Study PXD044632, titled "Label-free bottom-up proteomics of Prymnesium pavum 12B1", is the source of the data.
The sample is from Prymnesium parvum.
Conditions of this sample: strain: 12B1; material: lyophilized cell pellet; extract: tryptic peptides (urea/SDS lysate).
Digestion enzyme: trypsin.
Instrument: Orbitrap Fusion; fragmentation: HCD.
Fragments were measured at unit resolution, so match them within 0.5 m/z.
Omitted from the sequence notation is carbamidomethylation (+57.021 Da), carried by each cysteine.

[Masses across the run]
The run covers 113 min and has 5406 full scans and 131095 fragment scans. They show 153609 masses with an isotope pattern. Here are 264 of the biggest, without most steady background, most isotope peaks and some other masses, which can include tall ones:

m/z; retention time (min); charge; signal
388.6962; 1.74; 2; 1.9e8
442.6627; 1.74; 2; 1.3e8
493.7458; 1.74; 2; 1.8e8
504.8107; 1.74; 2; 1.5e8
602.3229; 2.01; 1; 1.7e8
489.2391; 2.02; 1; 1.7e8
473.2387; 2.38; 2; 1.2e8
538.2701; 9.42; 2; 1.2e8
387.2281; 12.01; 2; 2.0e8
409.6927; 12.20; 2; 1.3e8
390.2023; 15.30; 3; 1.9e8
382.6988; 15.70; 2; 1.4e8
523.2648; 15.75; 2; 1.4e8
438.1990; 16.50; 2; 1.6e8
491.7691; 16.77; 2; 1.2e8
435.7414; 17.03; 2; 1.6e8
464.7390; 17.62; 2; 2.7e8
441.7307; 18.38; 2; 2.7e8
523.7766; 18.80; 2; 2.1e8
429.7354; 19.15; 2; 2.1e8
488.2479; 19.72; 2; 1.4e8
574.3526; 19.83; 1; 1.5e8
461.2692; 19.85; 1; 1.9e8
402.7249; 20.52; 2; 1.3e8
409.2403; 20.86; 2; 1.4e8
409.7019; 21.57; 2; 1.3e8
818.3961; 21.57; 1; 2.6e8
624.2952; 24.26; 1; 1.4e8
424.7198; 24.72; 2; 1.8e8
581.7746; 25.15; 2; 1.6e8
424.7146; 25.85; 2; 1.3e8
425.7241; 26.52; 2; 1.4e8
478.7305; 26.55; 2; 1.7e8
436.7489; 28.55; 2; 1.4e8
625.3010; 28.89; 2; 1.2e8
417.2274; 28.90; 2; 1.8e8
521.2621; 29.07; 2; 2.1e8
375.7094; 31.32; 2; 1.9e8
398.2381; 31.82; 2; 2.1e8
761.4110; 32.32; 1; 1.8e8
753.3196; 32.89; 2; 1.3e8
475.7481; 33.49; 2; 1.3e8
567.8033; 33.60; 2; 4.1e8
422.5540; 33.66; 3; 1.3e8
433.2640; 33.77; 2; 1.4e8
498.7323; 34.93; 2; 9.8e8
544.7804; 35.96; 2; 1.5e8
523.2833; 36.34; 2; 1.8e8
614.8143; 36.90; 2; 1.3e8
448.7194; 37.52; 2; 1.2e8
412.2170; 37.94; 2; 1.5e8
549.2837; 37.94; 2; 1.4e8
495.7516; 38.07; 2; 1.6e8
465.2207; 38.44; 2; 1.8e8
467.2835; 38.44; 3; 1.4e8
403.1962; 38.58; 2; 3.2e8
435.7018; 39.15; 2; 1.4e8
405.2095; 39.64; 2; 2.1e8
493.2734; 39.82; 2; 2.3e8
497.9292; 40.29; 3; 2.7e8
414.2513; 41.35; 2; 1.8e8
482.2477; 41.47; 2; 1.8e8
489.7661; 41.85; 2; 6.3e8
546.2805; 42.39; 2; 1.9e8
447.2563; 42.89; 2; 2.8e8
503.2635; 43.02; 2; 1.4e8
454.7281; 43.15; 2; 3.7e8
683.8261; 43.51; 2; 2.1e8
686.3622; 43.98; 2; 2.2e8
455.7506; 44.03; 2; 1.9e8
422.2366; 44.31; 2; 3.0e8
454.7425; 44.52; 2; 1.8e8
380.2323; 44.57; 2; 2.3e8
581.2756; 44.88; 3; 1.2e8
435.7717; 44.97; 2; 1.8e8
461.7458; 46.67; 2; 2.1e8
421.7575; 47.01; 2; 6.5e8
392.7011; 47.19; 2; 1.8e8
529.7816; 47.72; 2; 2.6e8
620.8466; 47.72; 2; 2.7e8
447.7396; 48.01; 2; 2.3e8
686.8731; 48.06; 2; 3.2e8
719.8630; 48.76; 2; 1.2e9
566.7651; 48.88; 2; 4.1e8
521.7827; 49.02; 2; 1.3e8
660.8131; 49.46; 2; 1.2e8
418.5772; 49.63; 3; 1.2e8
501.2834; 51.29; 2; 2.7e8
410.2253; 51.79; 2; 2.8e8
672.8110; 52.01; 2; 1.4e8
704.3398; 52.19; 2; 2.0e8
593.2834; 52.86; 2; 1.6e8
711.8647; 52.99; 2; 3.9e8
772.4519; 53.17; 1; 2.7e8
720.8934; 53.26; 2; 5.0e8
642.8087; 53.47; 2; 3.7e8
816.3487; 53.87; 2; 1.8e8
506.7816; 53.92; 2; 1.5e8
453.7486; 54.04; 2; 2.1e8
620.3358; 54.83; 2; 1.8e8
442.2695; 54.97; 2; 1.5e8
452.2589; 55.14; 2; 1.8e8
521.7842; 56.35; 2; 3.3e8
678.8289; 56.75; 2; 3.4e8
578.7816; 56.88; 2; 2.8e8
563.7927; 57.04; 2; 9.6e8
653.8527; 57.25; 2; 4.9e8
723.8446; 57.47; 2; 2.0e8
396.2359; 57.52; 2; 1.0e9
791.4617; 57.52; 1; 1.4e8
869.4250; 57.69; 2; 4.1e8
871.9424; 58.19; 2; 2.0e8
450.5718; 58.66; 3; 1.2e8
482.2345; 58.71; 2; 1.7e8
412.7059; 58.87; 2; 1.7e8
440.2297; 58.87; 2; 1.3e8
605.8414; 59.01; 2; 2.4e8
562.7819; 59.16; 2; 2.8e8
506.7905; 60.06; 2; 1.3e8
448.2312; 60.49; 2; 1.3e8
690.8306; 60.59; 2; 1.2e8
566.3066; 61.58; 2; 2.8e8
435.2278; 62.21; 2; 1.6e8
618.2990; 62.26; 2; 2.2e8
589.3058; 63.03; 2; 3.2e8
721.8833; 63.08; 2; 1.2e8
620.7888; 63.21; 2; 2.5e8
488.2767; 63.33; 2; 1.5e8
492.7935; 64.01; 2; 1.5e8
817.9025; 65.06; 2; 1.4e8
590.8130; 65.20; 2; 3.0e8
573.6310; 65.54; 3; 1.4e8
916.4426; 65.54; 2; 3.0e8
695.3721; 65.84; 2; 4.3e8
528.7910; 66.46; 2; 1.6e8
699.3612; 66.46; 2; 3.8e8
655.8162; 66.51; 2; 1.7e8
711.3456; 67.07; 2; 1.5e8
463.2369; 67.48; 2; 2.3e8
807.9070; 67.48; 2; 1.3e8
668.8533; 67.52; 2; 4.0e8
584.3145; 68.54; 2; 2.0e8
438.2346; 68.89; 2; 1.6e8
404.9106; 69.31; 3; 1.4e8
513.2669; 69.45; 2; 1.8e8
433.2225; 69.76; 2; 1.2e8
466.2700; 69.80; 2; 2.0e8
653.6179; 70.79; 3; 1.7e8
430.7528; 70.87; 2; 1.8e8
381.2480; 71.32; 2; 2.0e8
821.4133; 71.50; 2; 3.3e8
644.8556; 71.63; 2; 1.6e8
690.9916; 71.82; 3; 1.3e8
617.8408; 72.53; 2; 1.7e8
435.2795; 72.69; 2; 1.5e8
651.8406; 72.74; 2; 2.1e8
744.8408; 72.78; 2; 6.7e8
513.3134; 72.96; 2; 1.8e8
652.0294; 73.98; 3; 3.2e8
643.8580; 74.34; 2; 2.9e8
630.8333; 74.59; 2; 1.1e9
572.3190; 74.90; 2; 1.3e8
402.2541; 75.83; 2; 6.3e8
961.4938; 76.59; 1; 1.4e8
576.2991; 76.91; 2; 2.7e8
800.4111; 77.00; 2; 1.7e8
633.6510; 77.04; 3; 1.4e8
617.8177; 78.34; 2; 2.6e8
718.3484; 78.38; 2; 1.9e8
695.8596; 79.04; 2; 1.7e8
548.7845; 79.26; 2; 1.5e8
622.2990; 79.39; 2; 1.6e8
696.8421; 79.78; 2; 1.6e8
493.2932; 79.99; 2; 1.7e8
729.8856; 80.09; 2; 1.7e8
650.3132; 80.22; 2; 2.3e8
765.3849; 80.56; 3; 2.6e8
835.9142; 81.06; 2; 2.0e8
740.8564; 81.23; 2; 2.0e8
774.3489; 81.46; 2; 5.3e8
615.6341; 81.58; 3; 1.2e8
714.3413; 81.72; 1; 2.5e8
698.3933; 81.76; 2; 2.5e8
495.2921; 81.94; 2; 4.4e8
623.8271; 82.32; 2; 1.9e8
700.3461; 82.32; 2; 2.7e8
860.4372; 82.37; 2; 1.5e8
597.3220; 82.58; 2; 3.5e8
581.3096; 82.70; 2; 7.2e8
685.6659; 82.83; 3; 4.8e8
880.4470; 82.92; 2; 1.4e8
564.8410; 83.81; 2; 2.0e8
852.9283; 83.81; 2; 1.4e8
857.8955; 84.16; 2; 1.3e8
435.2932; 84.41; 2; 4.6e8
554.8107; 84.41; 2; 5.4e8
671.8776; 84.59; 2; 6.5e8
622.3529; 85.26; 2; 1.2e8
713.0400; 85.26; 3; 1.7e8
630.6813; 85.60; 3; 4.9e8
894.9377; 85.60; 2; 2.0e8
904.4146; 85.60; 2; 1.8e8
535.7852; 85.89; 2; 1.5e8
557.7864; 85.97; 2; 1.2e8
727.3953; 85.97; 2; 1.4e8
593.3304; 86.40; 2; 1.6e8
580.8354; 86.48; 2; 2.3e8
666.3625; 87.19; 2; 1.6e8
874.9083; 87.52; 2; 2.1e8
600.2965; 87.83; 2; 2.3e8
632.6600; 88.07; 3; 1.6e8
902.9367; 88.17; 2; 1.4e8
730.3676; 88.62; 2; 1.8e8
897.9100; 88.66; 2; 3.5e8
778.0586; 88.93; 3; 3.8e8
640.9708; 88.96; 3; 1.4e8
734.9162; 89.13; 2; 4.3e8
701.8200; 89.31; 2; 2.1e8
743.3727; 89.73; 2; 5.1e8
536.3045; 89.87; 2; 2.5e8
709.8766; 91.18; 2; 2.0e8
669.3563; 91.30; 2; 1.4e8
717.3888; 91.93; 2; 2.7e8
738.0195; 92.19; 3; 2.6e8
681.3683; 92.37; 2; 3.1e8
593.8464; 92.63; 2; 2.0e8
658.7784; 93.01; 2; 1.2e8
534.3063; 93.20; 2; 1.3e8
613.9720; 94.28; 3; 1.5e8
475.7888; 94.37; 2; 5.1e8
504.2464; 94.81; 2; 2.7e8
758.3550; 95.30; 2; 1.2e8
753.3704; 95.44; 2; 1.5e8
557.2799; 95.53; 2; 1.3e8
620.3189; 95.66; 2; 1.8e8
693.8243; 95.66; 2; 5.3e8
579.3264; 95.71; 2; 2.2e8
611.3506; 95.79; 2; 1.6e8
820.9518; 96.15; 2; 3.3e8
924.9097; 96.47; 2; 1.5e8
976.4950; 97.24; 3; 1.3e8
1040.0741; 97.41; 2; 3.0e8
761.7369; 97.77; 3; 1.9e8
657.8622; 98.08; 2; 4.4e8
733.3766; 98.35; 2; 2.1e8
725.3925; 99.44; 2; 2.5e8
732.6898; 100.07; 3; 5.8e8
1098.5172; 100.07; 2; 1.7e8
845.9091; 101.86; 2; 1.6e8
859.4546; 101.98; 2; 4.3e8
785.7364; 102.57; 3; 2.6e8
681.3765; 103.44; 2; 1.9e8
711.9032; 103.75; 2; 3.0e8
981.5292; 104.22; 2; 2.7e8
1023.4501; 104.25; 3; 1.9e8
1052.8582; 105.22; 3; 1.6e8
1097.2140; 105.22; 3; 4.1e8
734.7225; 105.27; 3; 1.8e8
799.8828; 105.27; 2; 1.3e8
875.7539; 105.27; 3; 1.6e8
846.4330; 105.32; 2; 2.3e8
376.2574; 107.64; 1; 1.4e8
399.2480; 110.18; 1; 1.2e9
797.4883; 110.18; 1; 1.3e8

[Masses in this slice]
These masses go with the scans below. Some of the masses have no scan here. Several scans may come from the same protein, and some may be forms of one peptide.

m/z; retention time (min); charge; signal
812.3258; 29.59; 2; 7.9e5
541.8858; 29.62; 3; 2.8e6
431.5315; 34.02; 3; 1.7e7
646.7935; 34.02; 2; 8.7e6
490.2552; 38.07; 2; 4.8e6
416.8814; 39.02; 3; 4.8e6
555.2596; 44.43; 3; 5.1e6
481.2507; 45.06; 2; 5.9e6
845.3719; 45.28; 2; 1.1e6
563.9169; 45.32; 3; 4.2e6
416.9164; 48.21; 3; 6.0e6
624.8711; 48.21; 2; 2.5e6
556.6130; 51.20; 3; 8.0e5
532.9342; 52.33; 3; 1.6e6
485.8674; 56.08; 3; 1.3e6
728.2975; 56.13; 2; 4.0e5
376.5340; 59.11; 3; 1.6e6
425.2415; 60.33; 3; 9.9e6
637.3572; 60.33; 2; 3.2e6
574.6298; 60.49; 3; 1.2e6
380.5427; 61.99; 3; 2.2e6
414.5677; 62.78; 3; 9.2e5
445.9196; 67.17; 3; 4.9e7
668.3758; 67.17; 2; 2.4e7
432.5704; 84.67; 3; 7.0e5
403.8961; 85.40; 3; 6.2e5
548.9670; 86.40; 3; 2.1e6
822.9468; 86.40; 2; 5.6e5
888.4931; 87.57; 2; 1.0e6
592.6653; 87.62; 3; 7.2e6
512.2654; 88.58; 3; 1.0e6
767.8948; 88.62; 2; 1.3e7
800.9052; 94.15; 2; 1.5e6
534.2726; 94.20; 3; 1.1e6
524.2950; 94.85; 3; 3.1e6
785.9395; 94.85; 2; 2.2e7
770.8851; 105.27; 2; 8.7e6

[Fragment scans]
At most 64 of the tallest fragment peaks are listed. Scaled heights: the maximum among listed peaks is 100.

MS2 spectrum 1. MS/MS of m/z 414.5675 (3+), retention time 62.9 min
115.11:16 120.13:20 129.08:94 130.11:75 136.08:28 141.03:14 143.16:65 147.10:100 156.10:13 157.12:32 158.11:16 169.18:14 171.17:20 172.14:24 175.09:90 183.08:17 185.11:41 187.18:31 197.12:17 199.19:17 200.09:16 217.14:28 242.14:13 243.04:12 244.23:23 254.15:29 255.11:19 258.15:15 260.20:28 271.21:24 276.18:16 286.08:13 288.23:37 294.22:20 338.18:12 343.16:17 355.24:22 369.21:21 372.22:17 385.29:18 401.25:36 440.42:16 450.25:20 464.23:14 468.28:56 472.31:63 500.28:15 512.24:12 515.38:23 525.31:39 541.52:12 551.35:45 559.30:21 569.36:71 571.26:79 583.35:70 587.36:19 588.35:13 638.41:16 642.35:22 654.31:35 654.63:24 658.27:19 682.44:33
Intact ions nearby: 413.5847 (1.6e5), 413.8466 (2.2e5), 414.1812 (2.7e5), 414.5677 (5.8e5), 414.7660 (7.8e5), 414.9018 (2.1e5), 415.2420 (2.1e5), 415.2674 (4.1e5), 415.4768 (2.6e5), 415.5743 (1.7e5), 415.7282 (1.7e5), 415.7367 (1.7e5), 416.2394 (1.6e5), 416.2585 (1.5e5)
Ranked matches: {"ADRIDAQALLR": 0.99}
Protein: Calmodulin (AB1Y20_003892, A0AB34J7Z0)
What each peak is:
y1-H2O: 157.12
b3 2+: 172.14
y1: 175.09
b2: 187.18
y2-NH3: 271.21
b5 2+: 286.08
y2: 288.23
b3: 343.16
y3: 401.25
y8 2+: 450.25
y4: 472.31
b5: 571.26
b6: 642.35

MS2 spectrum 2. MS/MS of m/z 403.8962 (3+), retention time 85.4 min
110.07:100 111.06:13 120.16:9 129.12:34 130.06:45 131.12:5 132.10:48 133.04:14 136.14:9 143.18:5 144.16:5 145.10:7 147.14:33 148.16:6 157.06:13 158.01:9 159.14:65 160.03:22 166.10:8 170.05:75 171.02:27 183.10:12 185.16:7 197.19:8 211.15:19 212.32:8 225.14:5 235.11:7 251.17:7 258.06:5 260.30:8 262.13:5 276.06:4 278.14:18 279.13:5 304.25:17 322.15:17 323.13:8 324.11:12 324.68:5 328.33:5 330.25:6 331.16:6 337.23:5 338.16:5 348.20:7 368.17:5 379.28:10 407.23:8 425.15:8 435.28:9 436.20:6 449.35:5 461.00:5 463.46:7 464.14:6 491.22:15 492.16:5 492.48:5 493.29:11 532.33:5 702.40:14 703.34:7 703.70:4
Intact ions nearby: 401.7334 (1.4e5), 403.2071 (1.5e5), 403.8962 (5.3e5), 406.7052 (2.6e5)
Ranked matches: {"WALHPLLTMK": 0.98}
Protein: CHK kinase-like domain-containing protein (AB1Y20_002776, A0AB34JC41)
What each peak is:
immonium H: 110.07
y1-H2O: 129.12
y1-NH3 or b2 2+: 130.06
y1: 147.14
immonium W: 159.14
b2: 258.06
y2: 278.14
y3: 379.28
b9 2+: 532.33
y6: 702.40
y6 isotope: 703.34

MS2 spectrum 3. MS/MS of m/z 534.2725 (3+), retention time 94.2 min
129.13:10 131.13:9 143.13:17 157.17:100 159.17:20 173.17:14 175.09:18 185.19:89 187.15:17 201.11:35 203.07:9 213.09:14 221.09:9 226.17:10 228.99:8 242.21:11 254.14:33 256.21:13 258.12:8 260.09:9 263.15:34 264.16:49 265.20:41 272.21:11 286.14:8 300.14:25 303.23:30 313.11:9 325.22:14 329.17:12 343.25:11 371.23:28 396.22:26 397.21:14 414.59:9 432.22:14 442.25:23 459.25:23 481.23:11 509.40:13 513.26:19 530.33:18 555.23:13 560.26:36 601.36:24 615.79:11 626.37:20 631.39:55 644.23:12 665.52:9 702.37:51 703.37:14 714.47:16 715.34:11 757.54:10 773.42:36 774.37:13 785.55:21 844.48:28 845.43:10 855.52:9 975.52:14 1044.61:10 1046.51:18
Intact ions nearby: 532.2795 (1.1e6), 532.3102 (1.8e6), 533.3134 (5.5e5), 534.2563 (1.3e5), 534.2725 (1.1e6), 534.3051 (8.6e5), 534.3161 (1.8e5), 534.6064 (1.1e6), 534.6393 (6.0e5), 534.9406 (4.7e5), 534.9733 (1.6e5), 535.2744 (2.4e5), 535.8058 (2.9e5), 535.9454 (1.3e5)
Ranked matches: {"AIADLAAMAAAAQEQR": 0.99}
Protein: UBA domain-containing protein (AB1Y20_004553, A0AB34IX26)
What each peak is:
a2 or y1-H2O: 157.17
y1: 175.09
b2: 185.19
b3: 256.21
y2-NH3: 286.14
y2: 303.23
a4: 343.25
b4: 371.23
y3: 432.22
y4: 560.26
y12 2+: 615.79
b7: 626.37
y5: 631.39
y6: 702.37
y6 isotope: 703.37
y7: 773.42
y7 isotope: 774.37
y8: 844.48
y8 isotope: 845.43
y9: 975.52
y10: 1046.51

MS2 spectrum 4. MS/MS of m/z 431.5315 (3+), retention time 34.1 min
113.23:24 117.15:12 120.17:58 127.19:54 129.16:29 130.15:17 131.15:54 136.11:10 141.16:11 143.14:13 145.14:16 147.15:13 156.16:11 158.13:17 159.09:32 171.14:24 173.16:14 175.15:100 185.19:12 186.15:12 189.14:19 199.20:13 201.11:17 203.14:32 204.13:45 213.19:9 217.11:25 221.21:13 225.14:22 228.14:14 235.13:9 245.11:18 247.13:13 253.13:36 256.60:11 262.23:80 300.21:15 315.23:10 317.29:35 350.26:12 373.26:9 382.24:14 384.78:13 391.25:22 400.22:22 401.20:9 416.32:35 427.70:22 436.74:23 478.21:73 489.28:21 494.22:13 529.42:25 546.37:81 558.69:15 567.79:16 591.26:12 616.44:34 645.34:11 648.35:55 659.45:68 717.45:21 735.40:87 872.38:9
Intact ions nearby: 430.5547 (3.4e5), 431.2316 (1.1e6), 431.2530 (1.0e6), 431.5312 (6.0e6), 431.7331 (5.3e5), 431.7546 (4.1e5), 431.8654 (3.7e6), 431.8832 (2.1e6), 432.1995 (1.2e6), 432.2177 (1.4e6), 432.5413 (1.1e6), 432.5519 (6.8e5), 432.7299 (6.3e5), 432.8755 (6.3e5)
Ranked matches: {"GTFDHSGLSESR": 0.99}
Protein: Uncharacterized protein (AB1Y20_019716, A0AB34JVQ6)
What each peak is:
immonium F: 120.17
a2: 131.15
y1-NH3: 158.13
b2: 159.09
y1: 175.15
y2-NH3: 245.11
y2: 262.23
y3: 391.25
y8 2+: 436.74
y4: 478.21
y9 2+: 494.22
y10 2+: 567.79
y5: 591.26
b6: 645.34
y6: 648.35
y7: 735.40
y8: 872.38

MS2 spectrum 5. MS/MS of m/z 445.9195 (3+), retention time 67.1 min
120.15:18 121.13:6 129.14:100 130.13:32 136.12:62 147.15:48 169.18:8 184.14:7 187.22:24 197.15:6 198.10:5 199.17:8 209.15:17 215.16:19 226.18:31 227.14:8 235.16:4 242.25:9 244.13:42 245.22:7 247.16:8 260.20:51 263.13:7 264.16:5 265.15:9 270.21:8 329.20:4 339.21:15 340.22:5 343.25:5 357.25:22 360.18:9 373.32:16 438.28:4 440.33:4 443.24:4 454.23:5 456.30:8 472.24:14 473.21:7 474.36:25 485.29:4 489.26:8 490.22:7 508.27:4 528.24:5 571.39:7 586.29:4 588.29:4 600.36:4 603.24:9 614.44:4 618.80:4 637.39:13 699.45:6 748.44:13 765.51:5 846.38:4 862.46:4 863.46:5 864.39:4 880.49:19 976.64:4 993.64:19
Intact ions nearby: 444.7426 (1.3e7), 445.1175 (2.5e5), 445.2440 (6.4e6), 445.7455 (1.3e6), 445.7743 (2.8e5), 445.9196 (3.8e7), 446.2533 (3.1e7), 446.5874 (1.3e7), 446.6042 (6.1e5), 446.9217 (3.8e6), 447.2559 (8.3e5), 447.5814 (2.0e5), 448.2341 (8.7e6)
Ranked matches: {"VDKLDQYTILK": 0.99}
Protein: Large ribosomal subunit protein uL23 N-terminal domain-containing protein (AB1Y20_023736, A0AB34JH39)
What each peak is:
y1-H2O: 129.14
immonium Y: 136.12
y1: 147.15
y3 2+ or a2: 187.22
b2-H2O: 197.15
b2: 215.16
y2-H2O: 242.25
y2: 260.20
b3: 343.25
y3: 373.32
b4-H2O: 438.28
b4: 456.30
y4: 474.36
b5: 571.39
y10 2+: 618.80
y5: 637.39
b6: 699.45
y6-NH3: 748.44
y6: 765.51
b7: 862.46
y7-NH3: 863.46
y7: 880.49
y8: 993.64

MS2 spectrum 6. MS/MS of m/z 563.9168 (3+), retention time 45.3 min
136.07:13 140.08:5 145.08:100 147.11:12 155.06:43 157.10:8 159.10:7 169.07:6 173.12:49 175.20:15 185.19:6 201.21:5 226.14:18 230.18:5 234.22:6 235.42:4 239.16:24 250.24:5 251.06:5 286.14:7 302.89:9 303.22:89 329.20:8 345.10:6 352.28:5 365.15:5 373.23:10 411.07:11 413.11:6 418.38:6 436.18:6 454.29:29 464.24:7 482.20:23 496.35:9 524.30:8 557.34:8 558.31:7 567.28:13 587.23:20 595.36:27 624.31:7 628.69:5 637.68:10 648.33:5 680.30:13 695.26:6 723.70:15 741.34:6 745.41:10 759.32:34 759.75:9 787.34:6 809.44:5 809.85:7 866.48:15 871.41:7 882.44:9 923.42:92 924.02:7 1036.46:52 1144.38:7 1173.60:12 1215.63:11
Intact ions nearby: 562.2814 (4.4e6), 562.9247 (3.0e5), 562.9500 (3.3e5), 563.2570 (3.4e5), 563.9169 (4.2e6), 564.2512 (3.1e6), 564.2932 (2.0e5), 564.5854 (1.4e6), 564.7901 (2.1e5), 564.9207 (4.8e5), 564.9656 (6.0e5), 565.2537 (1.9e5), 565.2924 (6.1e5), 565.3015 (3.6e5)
Ranked matches: {"ATAGDTHLGGEDFDQR": 0.99}
Protein: Uncharacterized protein (AB1Y20_001834, A0AB34K8Y4)
What each peak is:
a2: 145.08
b2-H2O: 155.06
y1-H2O: 157.10
b2: 173.12
y1: 175.20
b3-H2O: 226.14
y2-NH3: 286.14
y2: 303.22
y3: 418.38
y10 2+: 587.23
y11 2+: 637.68
y5: 680.30
y12 2+: 695.26
y13 2+: 723.70
y14 2+: 759.32
y6: 809.44
y15 2+: 809.85
y7: 866.48
y8: 923.42
y9: 1036.46
y10: 1173.60

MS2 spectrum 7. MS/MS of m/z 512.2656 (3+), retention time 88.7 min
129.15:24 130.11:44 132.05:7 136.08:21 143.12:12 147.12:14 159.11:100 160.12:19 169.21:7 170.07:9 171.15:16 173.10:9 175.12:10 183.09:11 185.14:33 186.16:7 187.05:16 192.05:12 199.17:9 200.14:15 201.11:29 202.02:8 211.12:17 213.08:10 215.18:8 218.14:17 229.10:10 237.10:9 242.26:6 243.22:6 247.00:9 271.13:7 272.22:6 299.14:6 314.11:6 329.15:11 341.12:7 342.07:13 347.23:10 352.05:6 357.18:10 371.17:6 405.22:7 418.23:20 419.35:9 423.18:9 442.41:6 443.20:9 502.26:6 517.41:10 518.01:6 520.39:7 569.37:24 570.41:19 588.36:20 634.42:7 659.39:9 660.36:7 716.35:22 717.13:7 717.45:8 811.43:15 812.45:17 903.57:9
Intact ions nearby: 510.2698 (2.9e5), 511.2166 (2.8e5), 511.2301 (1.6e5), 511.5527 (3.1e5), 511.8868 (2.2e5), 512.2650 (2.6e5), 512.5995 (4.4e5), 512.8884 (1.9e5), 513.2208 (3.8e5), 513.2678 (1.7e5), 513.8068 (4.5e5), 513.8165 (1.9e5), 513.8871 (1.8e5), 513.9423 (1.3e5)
Ranked matches: {"YTASPLWGAAVAEAK": 0.99}
Protein: Tryptophan synthase beta chain-like PALP domain-containing protein (AB1Y20_001679, A0AB34KC13)
What each peak is:
y1-H2O: 129.15
y1-NH3: 130.11
immonium Y: 136.08
y1: 147.12
immonium W: 159.11
y2-H2O: 200.14
y2-NH3: 201.11
y2: 218.14
a2: 237.10
y3-H2O: 329.15
y3: 347.23
b4-H2O: 405.22
y4: 418.23
b4: 423.18
b5-H2O: 502.26
y5: 517.41
b5: 520.39
y6: 588.36
y7: 659.39
y8: 716.35

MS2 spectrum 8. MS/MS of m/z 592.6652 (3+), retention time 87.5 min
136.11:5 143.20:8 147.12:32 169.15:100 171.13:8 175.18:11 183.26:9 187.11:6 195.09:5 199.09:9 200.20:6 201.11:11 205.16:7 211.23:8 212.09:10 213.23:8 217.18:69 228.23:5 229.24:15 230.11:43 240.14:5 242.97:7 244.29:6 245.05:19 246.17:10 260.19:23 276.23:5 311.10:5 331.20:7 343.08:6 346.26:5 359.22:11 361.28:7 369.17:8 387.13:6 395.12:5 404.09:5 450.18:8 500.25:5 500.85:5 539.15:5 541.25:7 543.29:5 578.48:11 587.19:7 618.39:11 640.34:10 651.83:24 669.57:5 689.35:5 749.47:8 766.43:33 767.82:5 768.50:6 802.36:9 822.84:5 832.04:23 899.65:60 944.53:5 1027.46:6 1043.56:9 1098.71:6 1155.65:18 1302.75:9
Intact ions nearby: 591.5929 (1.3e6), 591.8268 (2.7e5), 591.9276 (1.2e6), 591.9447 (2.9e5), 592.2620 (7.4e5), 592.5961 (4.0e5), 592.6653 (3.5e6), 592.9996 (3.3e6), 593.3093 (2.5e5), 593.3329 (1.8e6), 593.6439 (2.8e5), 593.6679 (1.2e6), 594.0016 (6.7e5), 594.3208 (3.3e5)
Ranked matches: {"LMTQFGAKPLAMQVLK": 0.99}
Protein: V-type proton ATPase subunit H (AB1Y20_004978, A0AB34J4X6)
What each peak is:
y1: 147.12
a2: 217.18
y4 2+: 244.29
b2: 245.05
y2: 260.19
b3: 346.26
y3: 359.22
y8 2+: 450.18
y11 2+: 578.48
y5: 618.39
y12 2+: 651.83
y6: 689.35
b7: 749.47
y14 2+: 766.43
y7: 802.36
y15 2+: 832.04
y8: 899.65
y10: 1098.71
y11: 1155.65
y12: 1302.75

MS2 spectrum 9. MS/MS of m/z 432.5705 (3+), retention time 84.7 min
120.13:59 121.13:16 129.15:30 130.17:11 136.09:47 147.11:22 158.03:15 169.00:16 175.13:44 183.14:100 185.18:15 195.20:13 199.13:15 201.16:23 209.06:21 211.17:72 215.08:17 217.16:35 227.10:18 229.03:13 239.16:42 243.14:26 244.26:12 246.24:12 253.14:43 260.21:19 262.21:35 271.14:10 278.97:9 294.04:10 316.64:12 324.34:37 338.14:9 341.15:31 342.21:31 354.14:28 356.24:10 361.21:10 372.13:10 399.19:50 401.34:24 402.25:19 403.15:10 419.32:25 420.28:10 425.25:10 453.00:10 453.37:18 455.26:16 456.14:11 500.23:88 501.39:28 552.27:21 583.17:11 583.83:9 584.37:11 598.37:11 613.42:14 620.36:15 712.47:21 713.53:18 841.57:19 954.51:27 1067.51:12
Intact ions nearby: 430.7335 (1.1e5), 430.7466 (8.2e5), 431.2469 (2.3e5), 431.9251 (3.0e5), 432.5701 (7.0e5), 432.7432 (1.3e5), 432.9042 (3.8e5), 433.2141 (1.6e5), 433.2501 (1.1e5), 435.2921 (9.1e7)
Ranked matches: {"MPLLEVITHDK": 0.99}
Protein: enoyl-CoA hydratase (AB1Y20_000089, A0AB34K5D5)
What each peak is:
y1: 147.11
a2: 201.16
b2-H2O: 211.17
b2: 229.03
y2: 262.21
b3 or b6 2+: 342.21
y3: 399.19
b4: 455.26
y4: 500.23
y4 isotope: 501.39
y10 2+: 583.17
y5: 613.42
y6: 712.47
y7: 841.57
y8: 954.51
y9: 1067.51

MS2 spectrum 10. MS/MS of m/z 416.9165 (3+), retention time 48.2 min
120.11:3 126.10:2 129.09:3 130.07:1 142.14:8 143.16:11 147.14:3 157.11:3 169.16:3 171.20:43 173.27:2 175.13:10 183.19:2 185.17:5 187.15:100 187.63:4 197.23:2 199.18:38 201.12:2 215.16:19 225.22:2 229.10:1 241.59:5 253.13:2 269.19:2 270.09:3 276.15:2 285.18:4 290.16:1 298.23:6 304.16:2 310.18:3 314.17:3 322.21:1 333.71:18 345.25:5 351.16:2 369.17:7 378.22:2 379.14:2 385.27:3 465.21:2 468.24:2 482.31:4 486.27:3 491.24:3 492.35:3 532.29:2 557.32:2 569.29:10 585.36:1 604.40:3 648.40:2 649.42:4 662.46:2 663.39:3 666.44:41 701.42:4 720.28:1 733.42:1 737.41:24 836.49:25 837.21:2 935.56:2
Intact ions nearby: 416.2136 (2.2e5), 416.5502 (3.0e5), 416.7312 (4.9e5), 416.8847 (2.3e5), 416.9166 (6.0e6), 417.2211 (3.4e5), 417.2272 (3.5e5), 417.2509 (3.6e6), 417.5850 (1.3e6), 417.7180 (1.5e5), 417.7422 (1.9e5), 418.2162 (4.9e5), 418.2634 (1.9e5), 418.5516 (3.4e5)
Ranked matches: {"TIVVVAPSHGIR": 0.99}
Protein: Tryptophan synthase beta chain-like PALP domain-containing protein (AB1Y20_001679, A0AB34KC13)
What each peak is:
y1-H2O: 157.11
y1: 175.13
a2: 187.15
b2: 215.16
y5 2+: 285.18
b3: 314.17
y6 2+: 333.71
y3: 345.25
y7 2+: 369.17
a4: 385.27
y9 2+: 468.24
y4: 482.31
y5: 569.29
y6-H2O: 648.40
b7-H2O: 662.46
y6: 666.44
y7: 737.41
y8: 836.49
y9: 935.56

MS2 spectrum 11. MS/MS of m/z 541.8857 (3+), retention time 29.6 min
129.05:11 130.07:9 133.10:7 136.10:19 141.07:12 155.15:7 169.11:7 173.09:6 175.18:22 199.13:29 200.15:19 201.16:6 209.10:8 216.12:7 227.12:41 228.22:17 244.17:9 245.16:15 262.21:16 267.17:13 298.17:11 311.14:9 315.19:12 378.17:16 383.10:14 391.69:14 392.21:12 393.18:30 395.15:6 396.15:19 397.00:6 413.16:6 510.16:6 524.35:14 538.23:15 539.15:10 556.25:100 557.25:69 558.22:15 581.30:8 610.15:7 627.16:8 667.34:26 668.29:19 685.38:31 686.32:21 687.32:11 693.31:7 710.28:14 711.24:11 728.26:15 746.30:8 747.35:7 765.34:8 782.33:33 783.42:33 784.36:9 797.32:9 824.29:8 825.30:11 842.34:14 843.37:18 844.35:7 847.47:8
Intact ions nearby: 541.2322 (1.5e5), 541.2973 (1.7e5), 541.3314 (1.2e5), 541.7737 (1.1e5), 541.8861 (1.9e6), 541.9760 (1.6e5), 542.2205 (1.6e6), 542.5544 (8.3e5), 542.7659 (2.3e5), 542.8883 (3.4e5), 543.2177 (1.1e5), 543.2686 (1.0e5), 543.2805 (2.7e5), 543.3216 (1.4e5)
Ranked matches: {"EEHCATNPEYMSR": 0.99}
Protein: ShKT domain-containing protein (AB1Y20_010898, A0AB34IT45)
What each peak is:
immonium Y: 136.10
y1: 175.18
y2-H2O: 244.17
y2-NH3: 245.16
y2: 262.21
b3-H2O: 378.17
y6 2+: 391.69
y3: 393.18
b3: 396.15
b3 isotope: 397.00
y4-H2O or b4-H2O: 538.23
y4: 556.25
b5: 627.16
y5: 685.38
b6-H2O: 710.28
b6: 728.26
y6-NH3: 765.34
y6: 782.33
b7-H2O: 824.29
b7: 842.34

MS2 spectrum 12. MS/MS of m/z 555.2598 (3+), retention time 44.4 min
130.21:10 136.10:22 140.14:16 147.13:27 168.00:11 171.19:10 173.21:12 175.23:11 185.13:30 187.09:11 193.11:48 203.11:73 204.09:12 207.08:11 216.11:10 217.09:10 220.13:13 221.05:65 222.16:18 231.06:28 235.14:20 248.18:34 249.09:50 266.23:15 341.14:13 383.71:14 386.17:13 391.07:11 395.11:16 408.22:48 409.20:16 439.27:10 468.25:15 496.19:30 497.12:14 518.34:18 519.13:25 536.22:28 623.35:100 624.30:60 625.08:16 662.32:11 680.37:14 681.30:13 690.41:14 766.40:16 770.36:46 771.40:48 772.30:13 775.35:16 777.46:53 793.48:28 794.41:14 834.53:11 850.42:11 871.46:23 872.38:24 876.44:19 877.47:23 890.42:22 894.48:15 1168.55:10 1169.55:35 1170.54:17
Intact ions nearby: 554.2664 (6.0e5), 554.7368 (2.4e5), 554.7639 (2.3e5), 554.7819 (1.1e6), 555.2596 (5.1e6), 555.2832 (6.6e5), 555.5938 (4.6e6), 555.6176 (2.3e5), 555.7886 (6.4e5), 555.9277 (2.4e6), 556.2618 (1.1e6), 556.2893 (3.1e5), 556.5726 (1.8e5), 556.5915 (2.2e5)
Ranked matches: {"TEQHPSLTFSQCTK": 0.99}
Protein: cellulose 1,4-beta-cellobiosidase (non-reducing end) (AB1Y20_002303, A0AB34JAQ8)
What each peak is:
y1: 147.13
a2: 203.11
b2: 231.06
y2: 248.18
b4 2+: 249.09
b3-H2O or b6 2+: 341.14
y3: 408.22
y3 isotope: 409.20
a4: 468.25
b4: 496.19
y4 or y9 2+: 536.22
y5: 623.35
b6-H2O: 662.32
b6: 680.37
y6: 770.36
b7-H2O: 775.35
b7: 793.48
b7 isotope: 794.41
y7: 871.46
b8-H2O: 876.44
b8: 894.48
y10: 1168.55

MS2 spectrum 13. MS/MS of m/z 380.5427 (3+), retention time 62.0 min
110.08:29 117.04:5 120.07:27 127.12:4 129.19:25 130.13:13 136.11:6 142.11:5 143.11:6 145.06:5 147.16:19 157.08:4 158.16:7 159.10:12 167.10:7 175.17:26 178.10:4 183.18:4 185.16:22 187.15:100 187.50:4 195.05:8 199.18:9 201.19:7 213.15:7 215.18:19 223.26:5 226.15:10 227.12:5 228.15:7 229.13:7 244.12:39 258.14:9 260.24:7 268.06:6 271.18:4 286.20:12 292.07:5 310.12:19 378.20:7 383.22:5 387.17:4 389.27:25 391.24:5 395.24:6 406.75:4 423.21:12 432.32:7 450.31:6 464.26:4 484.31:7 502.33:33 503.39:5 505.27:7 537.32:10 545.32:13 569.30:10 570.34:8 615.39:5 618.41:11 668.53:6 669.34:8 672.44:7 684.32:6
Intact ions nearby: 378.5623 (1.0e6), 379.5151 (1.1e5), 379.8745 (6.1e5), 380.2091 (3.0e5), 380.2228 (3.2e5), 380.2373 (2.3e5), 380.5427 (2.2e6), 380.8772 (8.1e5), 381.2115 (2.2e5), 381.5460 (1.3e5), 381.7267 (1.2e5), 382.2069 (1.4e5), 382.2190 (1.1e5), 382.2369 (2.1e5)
Ranked matches: {"VLDGHINFPK": 0.99}
Protein: cGMP-dependent protein kinase (AB1Y20_001277, A0AB34K777)
What each peak is:
immonium H: 110.08
immonium F: 120.07
y1-H2O: 129.19
y1: 147.16
a2: 185.16
b2: 213.15
y2-H2O: 226.15
y2: 244.12
y6 2+: 378.20
y3: 391.24
y7 2+: 406.75
y8 2+: 464.26
y4: 505.27
y5: 618.41

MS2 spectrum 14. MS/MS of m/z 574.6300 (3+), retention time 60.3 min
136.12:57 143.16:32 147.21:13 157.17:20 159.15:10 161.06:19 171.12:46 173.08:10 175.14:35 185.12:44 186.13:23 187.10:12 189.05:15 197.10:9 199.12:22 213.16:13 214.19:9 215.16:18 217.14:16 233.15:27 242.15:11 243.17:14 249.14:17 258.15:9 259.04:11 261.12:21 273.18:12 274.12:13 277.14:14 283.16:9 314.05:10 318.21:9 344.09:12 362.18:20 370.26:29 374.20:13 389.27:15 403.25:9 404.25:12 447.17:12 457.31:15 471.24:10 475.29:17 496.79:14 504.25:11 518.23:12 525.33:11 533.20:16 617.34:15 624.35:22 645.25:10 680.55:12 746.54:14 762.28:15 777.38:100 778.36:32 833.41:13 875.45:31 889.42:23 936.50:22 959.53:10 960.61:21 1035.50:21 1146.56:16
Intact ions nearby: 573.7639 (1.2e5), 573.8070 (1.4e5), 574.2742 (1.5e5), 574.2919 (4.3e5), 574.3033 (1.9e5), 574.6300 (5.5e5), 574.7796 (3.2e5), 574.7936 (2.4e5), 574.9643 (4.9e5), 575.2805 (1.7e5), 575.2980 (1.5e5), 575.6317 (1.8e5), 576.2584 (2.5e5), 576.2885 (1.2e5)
Ranked matches: {"TPYLTPSGKPFEAGTR": 0.99}
Protein: Amine oxidase domain-containing protein (AB1Y20_009483, A0AB34K0F5)
What each peak is:
immonium Y: 136.12
y1-H2O: 157.17
a2: 171.12
y1: 175.14
b2: 199.12
y2-H2O: 258.15
b3: 362.18
y7 2+: 389.27
y4: 404.25
b4: 475.29
y10 2+: 525.33
y5: 533.20
y12 2+: 624.35
y7: 777.38
y7 isotope: 778.36
y11: 1146.56

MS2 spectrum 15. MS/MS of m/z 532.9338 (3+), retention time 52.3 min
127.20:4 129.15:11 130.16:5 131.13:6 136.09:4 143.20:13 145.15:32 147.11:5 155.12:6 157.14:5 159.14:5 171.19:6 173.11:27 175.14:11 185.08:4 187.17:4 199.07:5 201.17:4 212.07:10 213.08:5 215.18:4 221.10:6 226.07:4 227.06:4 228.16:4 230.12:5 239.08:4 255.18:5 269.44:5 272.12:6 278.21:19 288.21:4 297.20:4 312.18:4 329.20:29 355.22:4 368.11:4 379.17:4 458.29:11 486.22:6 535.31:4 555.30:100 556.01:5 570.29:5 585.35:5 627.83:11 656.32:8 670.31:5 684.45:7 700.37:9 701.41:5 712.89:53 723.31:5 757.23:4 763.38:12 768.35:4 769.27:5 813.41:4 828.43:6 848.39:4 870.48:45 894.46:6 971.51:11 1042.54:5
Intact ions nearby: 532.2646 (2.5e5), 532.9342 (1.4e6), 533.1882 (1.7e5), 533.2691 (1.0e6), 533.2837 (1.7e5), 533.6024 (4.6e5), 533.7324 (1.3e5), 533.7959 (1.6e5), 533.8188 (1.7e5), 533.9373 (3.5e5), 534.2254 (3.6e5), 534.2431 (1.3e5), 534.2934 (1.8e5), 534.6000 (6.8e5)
Ranked matches: {"ATGIDRVDVDPEGPR": 0.99}
Protein: K Homology domain-containing protein (AB1Y20_015975, A0AB34K2A1)
What each peak is:
a2: 145.15
b2-H2O: 155.12
y1-H2O: 157.14
b2: 173.11
y1: 175.14
b3-H2O: 212.07
b3: 230.12
y2-NH3: 255.18
y2: 272.12
y5 2+: 278.21
y3-NH3: 312.18
y3: 329.20
y4: 458.29
y5: 555.30
y11 2+: 627.83
y6: 670.31
y12 2+: 684.45
y13 2+: 712.89
y14 2+: 763.38
b8: 828.43
b10: 1042.54

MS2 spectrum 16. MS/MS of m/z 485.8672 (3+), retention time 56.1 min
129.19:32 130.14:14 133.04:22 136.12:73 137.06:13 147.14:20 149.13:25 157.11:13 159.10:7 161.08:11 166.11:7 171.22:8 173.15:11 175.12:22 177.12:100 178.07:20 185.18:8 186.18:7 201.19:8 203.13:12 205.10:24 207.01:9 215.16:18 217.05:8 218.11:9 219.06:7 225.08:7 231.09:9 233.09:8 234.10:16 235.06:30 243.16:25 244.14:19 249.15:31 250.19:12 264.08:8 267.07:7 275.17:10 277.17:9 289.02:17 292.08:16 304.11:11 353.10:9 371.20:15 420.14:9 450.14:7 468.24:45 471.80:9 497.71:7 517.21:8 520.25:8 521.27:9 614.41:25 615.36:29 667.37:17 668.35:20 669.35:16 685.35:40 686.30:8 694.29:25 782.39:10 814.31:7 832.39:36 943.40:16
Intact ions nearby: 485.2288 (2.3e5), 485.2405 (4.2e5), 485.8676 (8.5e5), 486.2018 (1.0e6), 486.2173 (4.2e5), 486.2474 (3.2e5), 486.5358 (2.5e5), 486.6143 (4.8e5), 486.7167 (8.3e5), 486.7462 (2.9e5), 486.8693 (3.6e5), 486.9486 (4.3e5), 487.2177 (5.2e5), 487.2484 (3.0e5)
Ranked matches: {"GFMCQFGCPHSK": 0.99}
Protein: Peptidyl-prolyl cis-trans isomerase (AB1Y20_016250, A0AB34IET4)
What each peak is:
y1-H2O: 129.19
y1: 147.14
a2: 177.12
b2: 205.10
y2-NH3: 217.05
y2: 234.10
y3: 371.20
y4: 468.24
y6: 685.35
y6 isotope: 686.30
y7-H2O: 814.31
y7: 832.39
y8-NH3: 943.40

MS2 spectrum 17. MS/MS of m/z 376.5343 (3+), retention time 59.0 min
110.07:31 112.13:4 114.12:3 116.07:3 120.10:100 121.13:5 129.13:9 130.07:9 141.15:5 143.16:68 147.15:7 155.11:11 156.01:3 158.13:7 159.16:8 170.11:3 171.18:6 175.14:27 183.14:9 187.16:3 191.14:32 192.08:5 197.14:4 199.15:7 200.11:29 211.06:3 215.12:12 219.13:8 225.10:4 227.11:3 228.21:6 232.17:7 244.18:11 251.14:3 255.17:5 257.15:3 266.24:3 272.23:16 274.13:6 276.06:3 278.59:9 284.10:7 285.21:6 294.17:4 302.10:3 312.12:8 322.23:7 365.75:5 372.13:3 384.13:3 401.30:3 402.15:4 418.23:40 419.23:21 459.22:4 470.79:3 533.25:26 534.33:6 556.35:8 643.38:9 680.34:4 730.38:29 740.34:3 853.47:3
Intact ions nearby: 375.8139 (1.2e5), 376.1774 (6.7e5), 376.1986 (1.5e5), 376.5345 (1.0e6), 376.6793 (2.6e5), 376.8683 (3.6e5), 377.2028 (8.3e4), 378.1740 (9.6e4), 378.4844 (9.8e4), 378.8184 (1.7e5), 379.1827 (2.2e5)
Ranked matches: {"GLNISSHFPR": 0.98}
Protein: Signal peptidase complex subunit 2 (AB1Y20_020741, A0AB34JUH2)
What each peak is:
immonium H: 110.07
immonium F: 120.10
a2: 143.16
y1-NH3: 158.13
b2: 171.18
y1: 175.14
y5 3+: 215.12
y6 3+: 244.18
y2-NH3: 255.17
a3: 257.15
y2: 272.23
y4 2+: 278.59
y5 2+: 322.23
y6 2+: 365.75
y3-H2O: 401.30
y3: 419.23
y4: 556.35
y5: 643.38
y6: 730.38

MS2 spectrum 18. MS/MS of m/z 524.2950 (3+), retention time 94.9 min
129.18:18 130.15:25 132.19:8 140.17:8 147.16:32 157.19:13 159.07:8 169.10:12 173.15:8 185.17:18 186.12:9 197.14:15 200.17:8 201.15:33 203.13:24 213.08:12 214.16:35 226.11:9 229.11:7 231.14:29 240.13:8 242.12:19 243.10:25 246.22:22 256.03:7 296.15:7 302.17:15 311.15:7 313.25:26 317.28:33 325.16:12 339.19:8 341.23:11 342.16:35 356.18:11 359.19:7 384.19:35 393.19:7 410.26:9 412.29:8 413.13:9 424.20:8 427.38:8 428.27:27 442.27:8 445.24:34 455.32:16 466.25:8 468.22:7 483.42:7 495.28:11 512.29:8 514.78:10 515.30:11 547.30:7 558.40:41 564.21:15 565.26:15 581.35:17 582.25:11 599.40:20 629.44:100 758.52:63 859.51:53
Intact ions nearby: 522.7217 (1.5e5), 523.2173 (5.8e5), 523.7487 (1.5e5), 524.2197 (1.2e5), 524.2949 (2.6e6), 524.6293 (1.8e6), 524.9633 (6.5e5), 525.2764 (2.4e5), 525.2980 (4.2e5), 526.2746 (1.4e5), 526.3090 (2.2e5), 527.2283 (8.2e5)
Ranked matches: {"VNQIGSITEAIQAVK": 0.99}
Protein: phosphopyruvate hydratase (AB1Y20_018070, A0AB34JN10)
What each peak is:
y1-H2O: 129.18
y1-NH3: 130.15
y1: 147.16
y3 2+: 159.07
b2-NH3: 197.14
b2: 214.16
y2-NH3: 229.11
y2: 246.22
y3: 317.28
b3-NH3: 325.16
b3: 342.16
y4-NH3: 428.27
y4: 445.24
b4: 455.32
b5-NH3: 495.28
b5: 512.29
y5: 558.40
b6-H2O: 581.35
b6: 599.40
y6: 629.44
y7: 758.52
y8: 859.51

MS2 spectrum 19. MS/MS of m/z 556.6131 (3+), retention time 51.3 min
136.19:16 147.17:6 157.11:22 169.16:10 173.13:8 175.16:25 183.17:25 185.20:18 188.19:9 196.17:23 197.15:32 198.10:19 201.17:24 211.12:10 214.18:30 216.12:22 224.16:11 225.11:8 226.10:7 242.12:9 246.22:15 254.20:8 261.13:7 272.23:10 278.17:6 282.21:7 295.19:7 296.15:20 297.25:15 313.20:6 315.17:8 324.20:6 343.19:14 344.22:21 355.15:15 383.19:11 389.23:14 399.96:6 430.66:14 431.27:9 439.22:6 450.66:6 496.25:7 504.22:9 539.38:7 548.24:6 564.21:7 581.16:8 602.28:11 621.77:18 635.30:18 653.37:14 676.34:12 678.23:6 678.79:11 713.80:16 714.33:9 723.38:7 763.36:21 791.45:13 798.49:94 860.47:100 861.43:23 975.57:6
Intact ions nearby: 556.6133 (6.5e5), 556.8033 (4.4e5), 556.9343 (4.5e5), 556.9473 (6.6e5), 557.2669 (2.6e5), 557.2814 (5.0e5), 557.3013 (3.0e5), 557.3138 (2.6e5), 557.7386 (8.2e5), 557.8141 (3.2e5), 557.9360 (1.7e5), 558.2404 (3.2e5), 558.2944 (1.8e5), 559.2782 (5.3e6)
Ranked matches: {"QLALSSAHPSGDDTLR": 0.99}
Protein: PA domain-containing protein (AB1Y20_007397, A0AB34IUV5)
What each peak is:
y1-H2O or b3 2+: 157.11
y1: 175.16
a2: 214.18
b2-H2O: 224.16
b2: 242.12
b3-H2O: 295.19
b3-NH3: 296.15
b3: 313.20
y3: 389.23
y8 2+: 430.66
b5-NH3: 496.25
y4: 504.22
y5-NH3: 602.28
y12 2+: 621.77
b7-H2O: 653.37
y6: 676.34
y13 2+: 678.79
y14 2+: 713.80
y7: 763.36
y8: 860.47
y8 isotope: 861.43
b10-NH3: 975.57

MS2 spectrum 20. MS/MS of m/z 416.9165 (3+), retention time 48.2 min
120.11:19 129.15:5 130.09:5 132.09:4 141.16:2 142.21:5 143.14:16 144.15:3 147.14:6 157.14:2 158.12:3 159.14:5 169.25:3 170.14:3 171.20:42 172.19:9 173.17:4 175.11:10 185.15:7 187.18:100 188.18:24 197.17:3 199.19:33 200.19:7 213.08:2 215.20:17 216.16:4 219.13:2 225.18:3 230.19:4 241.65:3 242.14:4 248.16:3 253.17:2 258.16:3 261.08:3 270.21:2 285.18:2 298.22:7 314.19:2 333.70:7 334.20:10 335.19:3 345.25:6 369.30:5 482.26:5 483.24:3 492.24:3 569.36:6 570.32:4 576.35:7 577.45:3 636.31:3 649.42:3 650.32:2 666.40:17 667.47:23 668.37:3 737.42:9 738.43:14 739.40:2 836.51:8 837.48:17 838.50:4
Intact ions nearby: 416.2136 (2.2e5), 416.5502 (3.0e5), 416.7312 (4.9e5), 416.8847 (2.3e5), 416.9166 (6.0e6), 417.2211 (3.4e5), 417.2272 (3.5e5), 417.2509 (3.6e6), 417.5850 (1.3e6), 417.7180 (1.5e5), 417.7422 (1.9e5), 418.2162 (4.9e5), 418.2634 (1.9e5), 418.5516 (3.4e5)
The same precursor as scan 10 and at about the same time. Shared peaks include that scan's y3, y4, y5, y6, y6 2+, y7, y7 2+ and y8.
Ranked matches: {"TIVVVAPSHGIR": 0.99}
Protein: Tryptophan synthase beta chain-like PALP domain-containing protein (AB1Y20_001679, A0AB34KC13)
What each peak is:
y1-H2O: 157.14
y1: 175.11
a2: 187.18
b2-H2O: 197.17
b2: 215.20
y2-H2O: 270.21
b3: 314.19
y6 2+: 333.70
y3: 345.25
y7 2+: 369.30
y4: 482.26
y5: 569.36
y6: 666.40
y7: 737.42
y8: 836.51

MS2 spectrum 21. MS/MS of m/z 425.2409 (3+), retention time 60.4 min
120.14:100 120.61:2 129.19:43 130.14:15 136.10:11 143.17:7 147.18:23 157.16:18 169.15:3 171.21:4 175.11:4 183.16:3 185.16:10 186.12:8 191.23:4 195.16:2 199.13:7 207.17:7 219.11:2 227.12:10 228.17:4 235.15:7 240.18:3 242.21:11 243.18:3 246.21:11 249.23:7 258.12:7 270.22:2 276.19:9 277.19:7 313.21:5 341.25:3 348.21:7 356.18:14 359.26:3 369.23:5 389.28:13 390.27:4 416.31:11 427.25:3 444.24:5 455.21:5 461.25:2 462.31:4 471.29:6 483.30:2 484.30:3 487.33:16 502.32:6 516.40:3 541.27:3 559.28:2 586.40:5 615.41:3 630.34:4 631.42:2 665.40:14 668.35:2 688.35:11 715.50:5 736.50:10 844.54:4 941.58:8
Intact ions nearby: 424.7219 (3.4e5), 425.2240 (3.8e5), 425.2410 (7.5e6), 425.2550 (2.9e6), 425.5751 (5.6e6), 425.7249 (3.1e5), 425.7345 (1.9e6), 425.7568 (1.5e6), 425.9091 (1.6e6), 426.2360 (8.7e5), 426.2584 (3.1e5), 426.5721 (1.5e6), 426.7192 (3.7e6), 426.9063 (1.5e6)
Ranked matches: {"FGKPEEVAGLVK": 0.99}
Protein: 3-oxoacyl-[acyl-carrier-protein] reductase (AB1Y20_021028, A0AB34JHM0)
What each peak is:
immonium F: 120.14
y1-H2O: 129.19
y1: 147.18
y2: 246.21
y3-H2O: 341.25
y3: 359.26
y4: 416.31
y9 2+: 471.29
y5: 487.33
b5-H2O: 541.27
b5: 559.28
y6: 586.40
b6: 688.35
y7: 715.50
y8: 844.54
y9: 941.58

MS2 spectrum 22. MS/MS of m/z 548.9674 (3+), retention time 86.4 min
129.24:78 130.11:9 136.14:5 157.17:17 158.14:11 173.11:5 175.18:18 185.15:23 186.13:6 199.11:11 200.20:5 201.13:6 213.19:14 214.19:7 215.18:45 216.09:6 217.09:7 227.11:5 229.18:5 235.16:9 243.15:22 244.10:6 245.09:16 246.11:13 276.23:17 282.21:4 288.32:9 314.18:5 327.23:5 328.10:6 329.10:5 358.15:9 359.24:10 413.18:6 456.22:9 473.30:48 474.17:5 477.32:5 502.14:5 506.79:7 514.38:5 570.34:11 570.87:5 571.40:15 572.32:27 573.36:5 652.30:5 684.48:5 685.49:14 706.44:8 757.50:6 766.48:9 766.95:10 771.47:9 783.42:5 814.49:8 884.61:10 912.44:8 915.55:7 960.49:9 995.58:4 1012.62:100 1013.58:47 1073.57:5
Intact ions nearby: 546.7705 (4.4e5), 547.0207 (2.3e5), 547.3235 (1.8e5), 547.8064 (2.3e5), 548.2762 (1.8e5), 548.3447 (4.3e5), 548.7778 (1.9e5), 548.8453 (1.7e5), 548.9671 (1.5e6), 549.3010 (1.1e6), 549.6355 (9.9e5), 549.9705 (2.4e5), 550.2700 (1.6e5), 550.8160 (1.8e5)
Ranked matches: {"IEDFKPTELVNIAR": 0.99}
Protein: Uncharacterized protein (AB1Y20_007314, A0AB34IUG3)
What each peak is:
y1-H2O: 157.17
y1: 175.18
a2: 215.18
y2-NH3: 229.18
b2: 243.15
b3: 358.15
y3: 359.24
y4-NH3: 456.22
y4: 473.30
y4 isotope: 474.17
y9 2+: 506.79
y10 2+: 570.87
y5: 572.32
y5 isotope: 573.36
y6: 685.49
y13-H2O 2+: 757.50
y13 2+: 766.48
y7: 814.49
y8: 915.55
b8: 960.49
y9-NH3: 995.58
y9: 1012.62
y9 isotope: 1013.58
b9: 1073.57

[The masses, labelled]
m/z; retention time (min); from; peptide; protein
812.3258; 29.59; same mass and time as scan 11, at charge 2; EEHCATNPEYMSR; ShKT domain-containing protein (A0AB34IT45)
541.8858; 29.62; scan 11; EEHCATNPEYMSR; ShKT domain-containing protein (A0AB34IT45)
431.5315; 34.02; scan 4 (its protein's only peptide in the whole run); GTFDHSGLSESR; Uncharacterized protein (A0AB34JVQ6) (rests on one peptide)
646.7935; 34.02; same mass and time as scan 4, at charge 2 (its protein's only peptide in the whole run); GTFDHSGLSESR; Uncharacterized protein (A0AB34JVQ6) (rests on one peptide)
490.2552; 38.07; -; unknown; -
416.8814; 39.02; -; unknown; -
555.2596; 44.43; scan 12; TEQHPSLTFSQCTK; cellulose 1,4-beta-cellobiosidase (non-reducing end) (A0AB34JAQ8)
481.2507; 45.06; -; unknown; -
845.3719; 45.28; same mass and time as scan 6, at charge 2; ATAGDTHLGGEDFDQR; Uncharacterized protein (A0AB34K8Y4)
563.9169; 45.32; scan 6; ATAGDTHLGGEDFDQR; Uncharacterized protein (A0AB34K8Y4)
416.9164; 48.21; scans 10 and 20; TIVVVAPSHGIR; Tryptophan synthase beta chain-like PALP domain-containing protein (A0AB34KC13)
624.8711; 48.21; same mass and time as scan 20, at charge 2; TIVVVAPSHGIR; Tryptophan synthase beta chain-like PALP domain-containing protein (A0AB34KC13)
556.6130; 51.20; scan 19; QLALSSAHPSGDDTLR; PA domain-containing protein (A0AB34IUV5)
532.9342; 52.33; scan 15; ATGIDRVDVDPEGPR; K Homology domain-containing protein (A0AB34K2A1)
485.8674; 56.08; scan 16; GFMCQFGCPHSK; Peptidyl-prolyl cis-trans isomerase (A0AB34IET4)
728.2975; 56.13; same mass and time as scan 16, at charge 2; GFMCQFGCPHSK; Peptidyl-prolyl cis-trans isomerase (A0AB34IET4)
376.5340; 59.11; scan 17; GLNISSHFPR; Signal peptidase complex subunit 2 (A0AB34JUH2)
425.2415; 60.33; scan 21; FGKPEEVAGLVK; 3-oxoacyl-[acyl-carrier-protein] reductase (A0AB34JHM0)
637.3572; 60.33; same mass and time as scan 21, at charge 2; FGKPEEVAGLVK; 3-oxoacyl-[acyl-carrier-protein] reductase (A0AB34JHM0)
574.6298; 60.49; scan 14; TPYLTPSGKPFEAGTR; Amine oxidase domain-containing protein (A0AB34K0F5)
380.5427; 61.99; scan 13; VLDGHINFPK; cGMP-dependent protein kinase (A0AB34K777)
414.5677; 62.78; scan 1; ADRIDAQALLR; Calmodulin (A0AB34J7Z0)
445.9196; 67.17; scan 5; VDKLDQYTILK; Large ribosomal subunit protein uL23 N-terminal domain-containing protein (A0AB34JH39)
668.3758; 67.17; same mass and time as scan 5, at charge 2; VDKLDQYTILK; Large ribosomal subunit protein uL23 N-terminal domain-containing protein (A0AB34JH39)
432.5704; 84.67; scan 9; MPLLEVITHDK; enoyl-CoA hydratase (A0AB34K5D5)
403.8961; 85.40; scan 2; WALHPLLTMK; CHK kinase-like domain-containing protein (A0AB34JC41)
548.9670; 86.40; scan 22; IEDFKPTELVNIAR; Uncharacterized protein (A0AB34IUG3)
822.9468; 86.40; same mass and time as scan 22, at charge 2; IEDFKPTELVNIAR; Uncharacterized protein (A0AB34IUG3)
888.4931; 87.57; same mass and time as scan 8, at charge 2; LMTQFGAKPLAMQVLK; V-type proton ATPase subunit H (A0AB34J4X6)
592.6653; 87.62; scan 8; LMTQFGAKPLAMQVLK; V-type proton ATPase subunit H (A0AB34J4X6)
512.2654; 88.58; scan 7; YTASPLWGAAVAEAK; Tryptophan synthase beta chain-like PALP domain-containing protein (A0AB34KC13)
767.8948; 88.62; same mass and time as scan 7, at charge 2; YTASPLWGAAVAEAK; Tryptophan synthase beta chain-like PALP domain-containing protein (A0AB34KC13)
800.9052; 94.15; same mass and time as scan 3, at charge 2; AIADLAAMAAAAQEQR; UBA domain-containing protein (A0AB34IX26)
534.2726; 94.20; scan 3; AIADLAAMAAAAQEQR; UBA domain-containing protein (A0AB34IX26)
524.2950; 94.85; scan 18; VNQIGSITEAIQAVK; phosphopyruvate hydratase (A0AB34JN10)
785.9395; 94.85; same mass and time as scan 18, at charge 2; VNQIGSITEAIQAVK; phosphopyruvate hydratase (A0AB34JN10)
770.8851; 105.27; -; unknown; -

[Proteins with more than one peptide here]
- Scans 7, 10 and 20: 2 peptides of Tryptophan synthase beta chain-like PALP domain-containing protein (AB1Y20_001679, A0AB34KC13). These scans cover residues 355-381 of its 409 residues.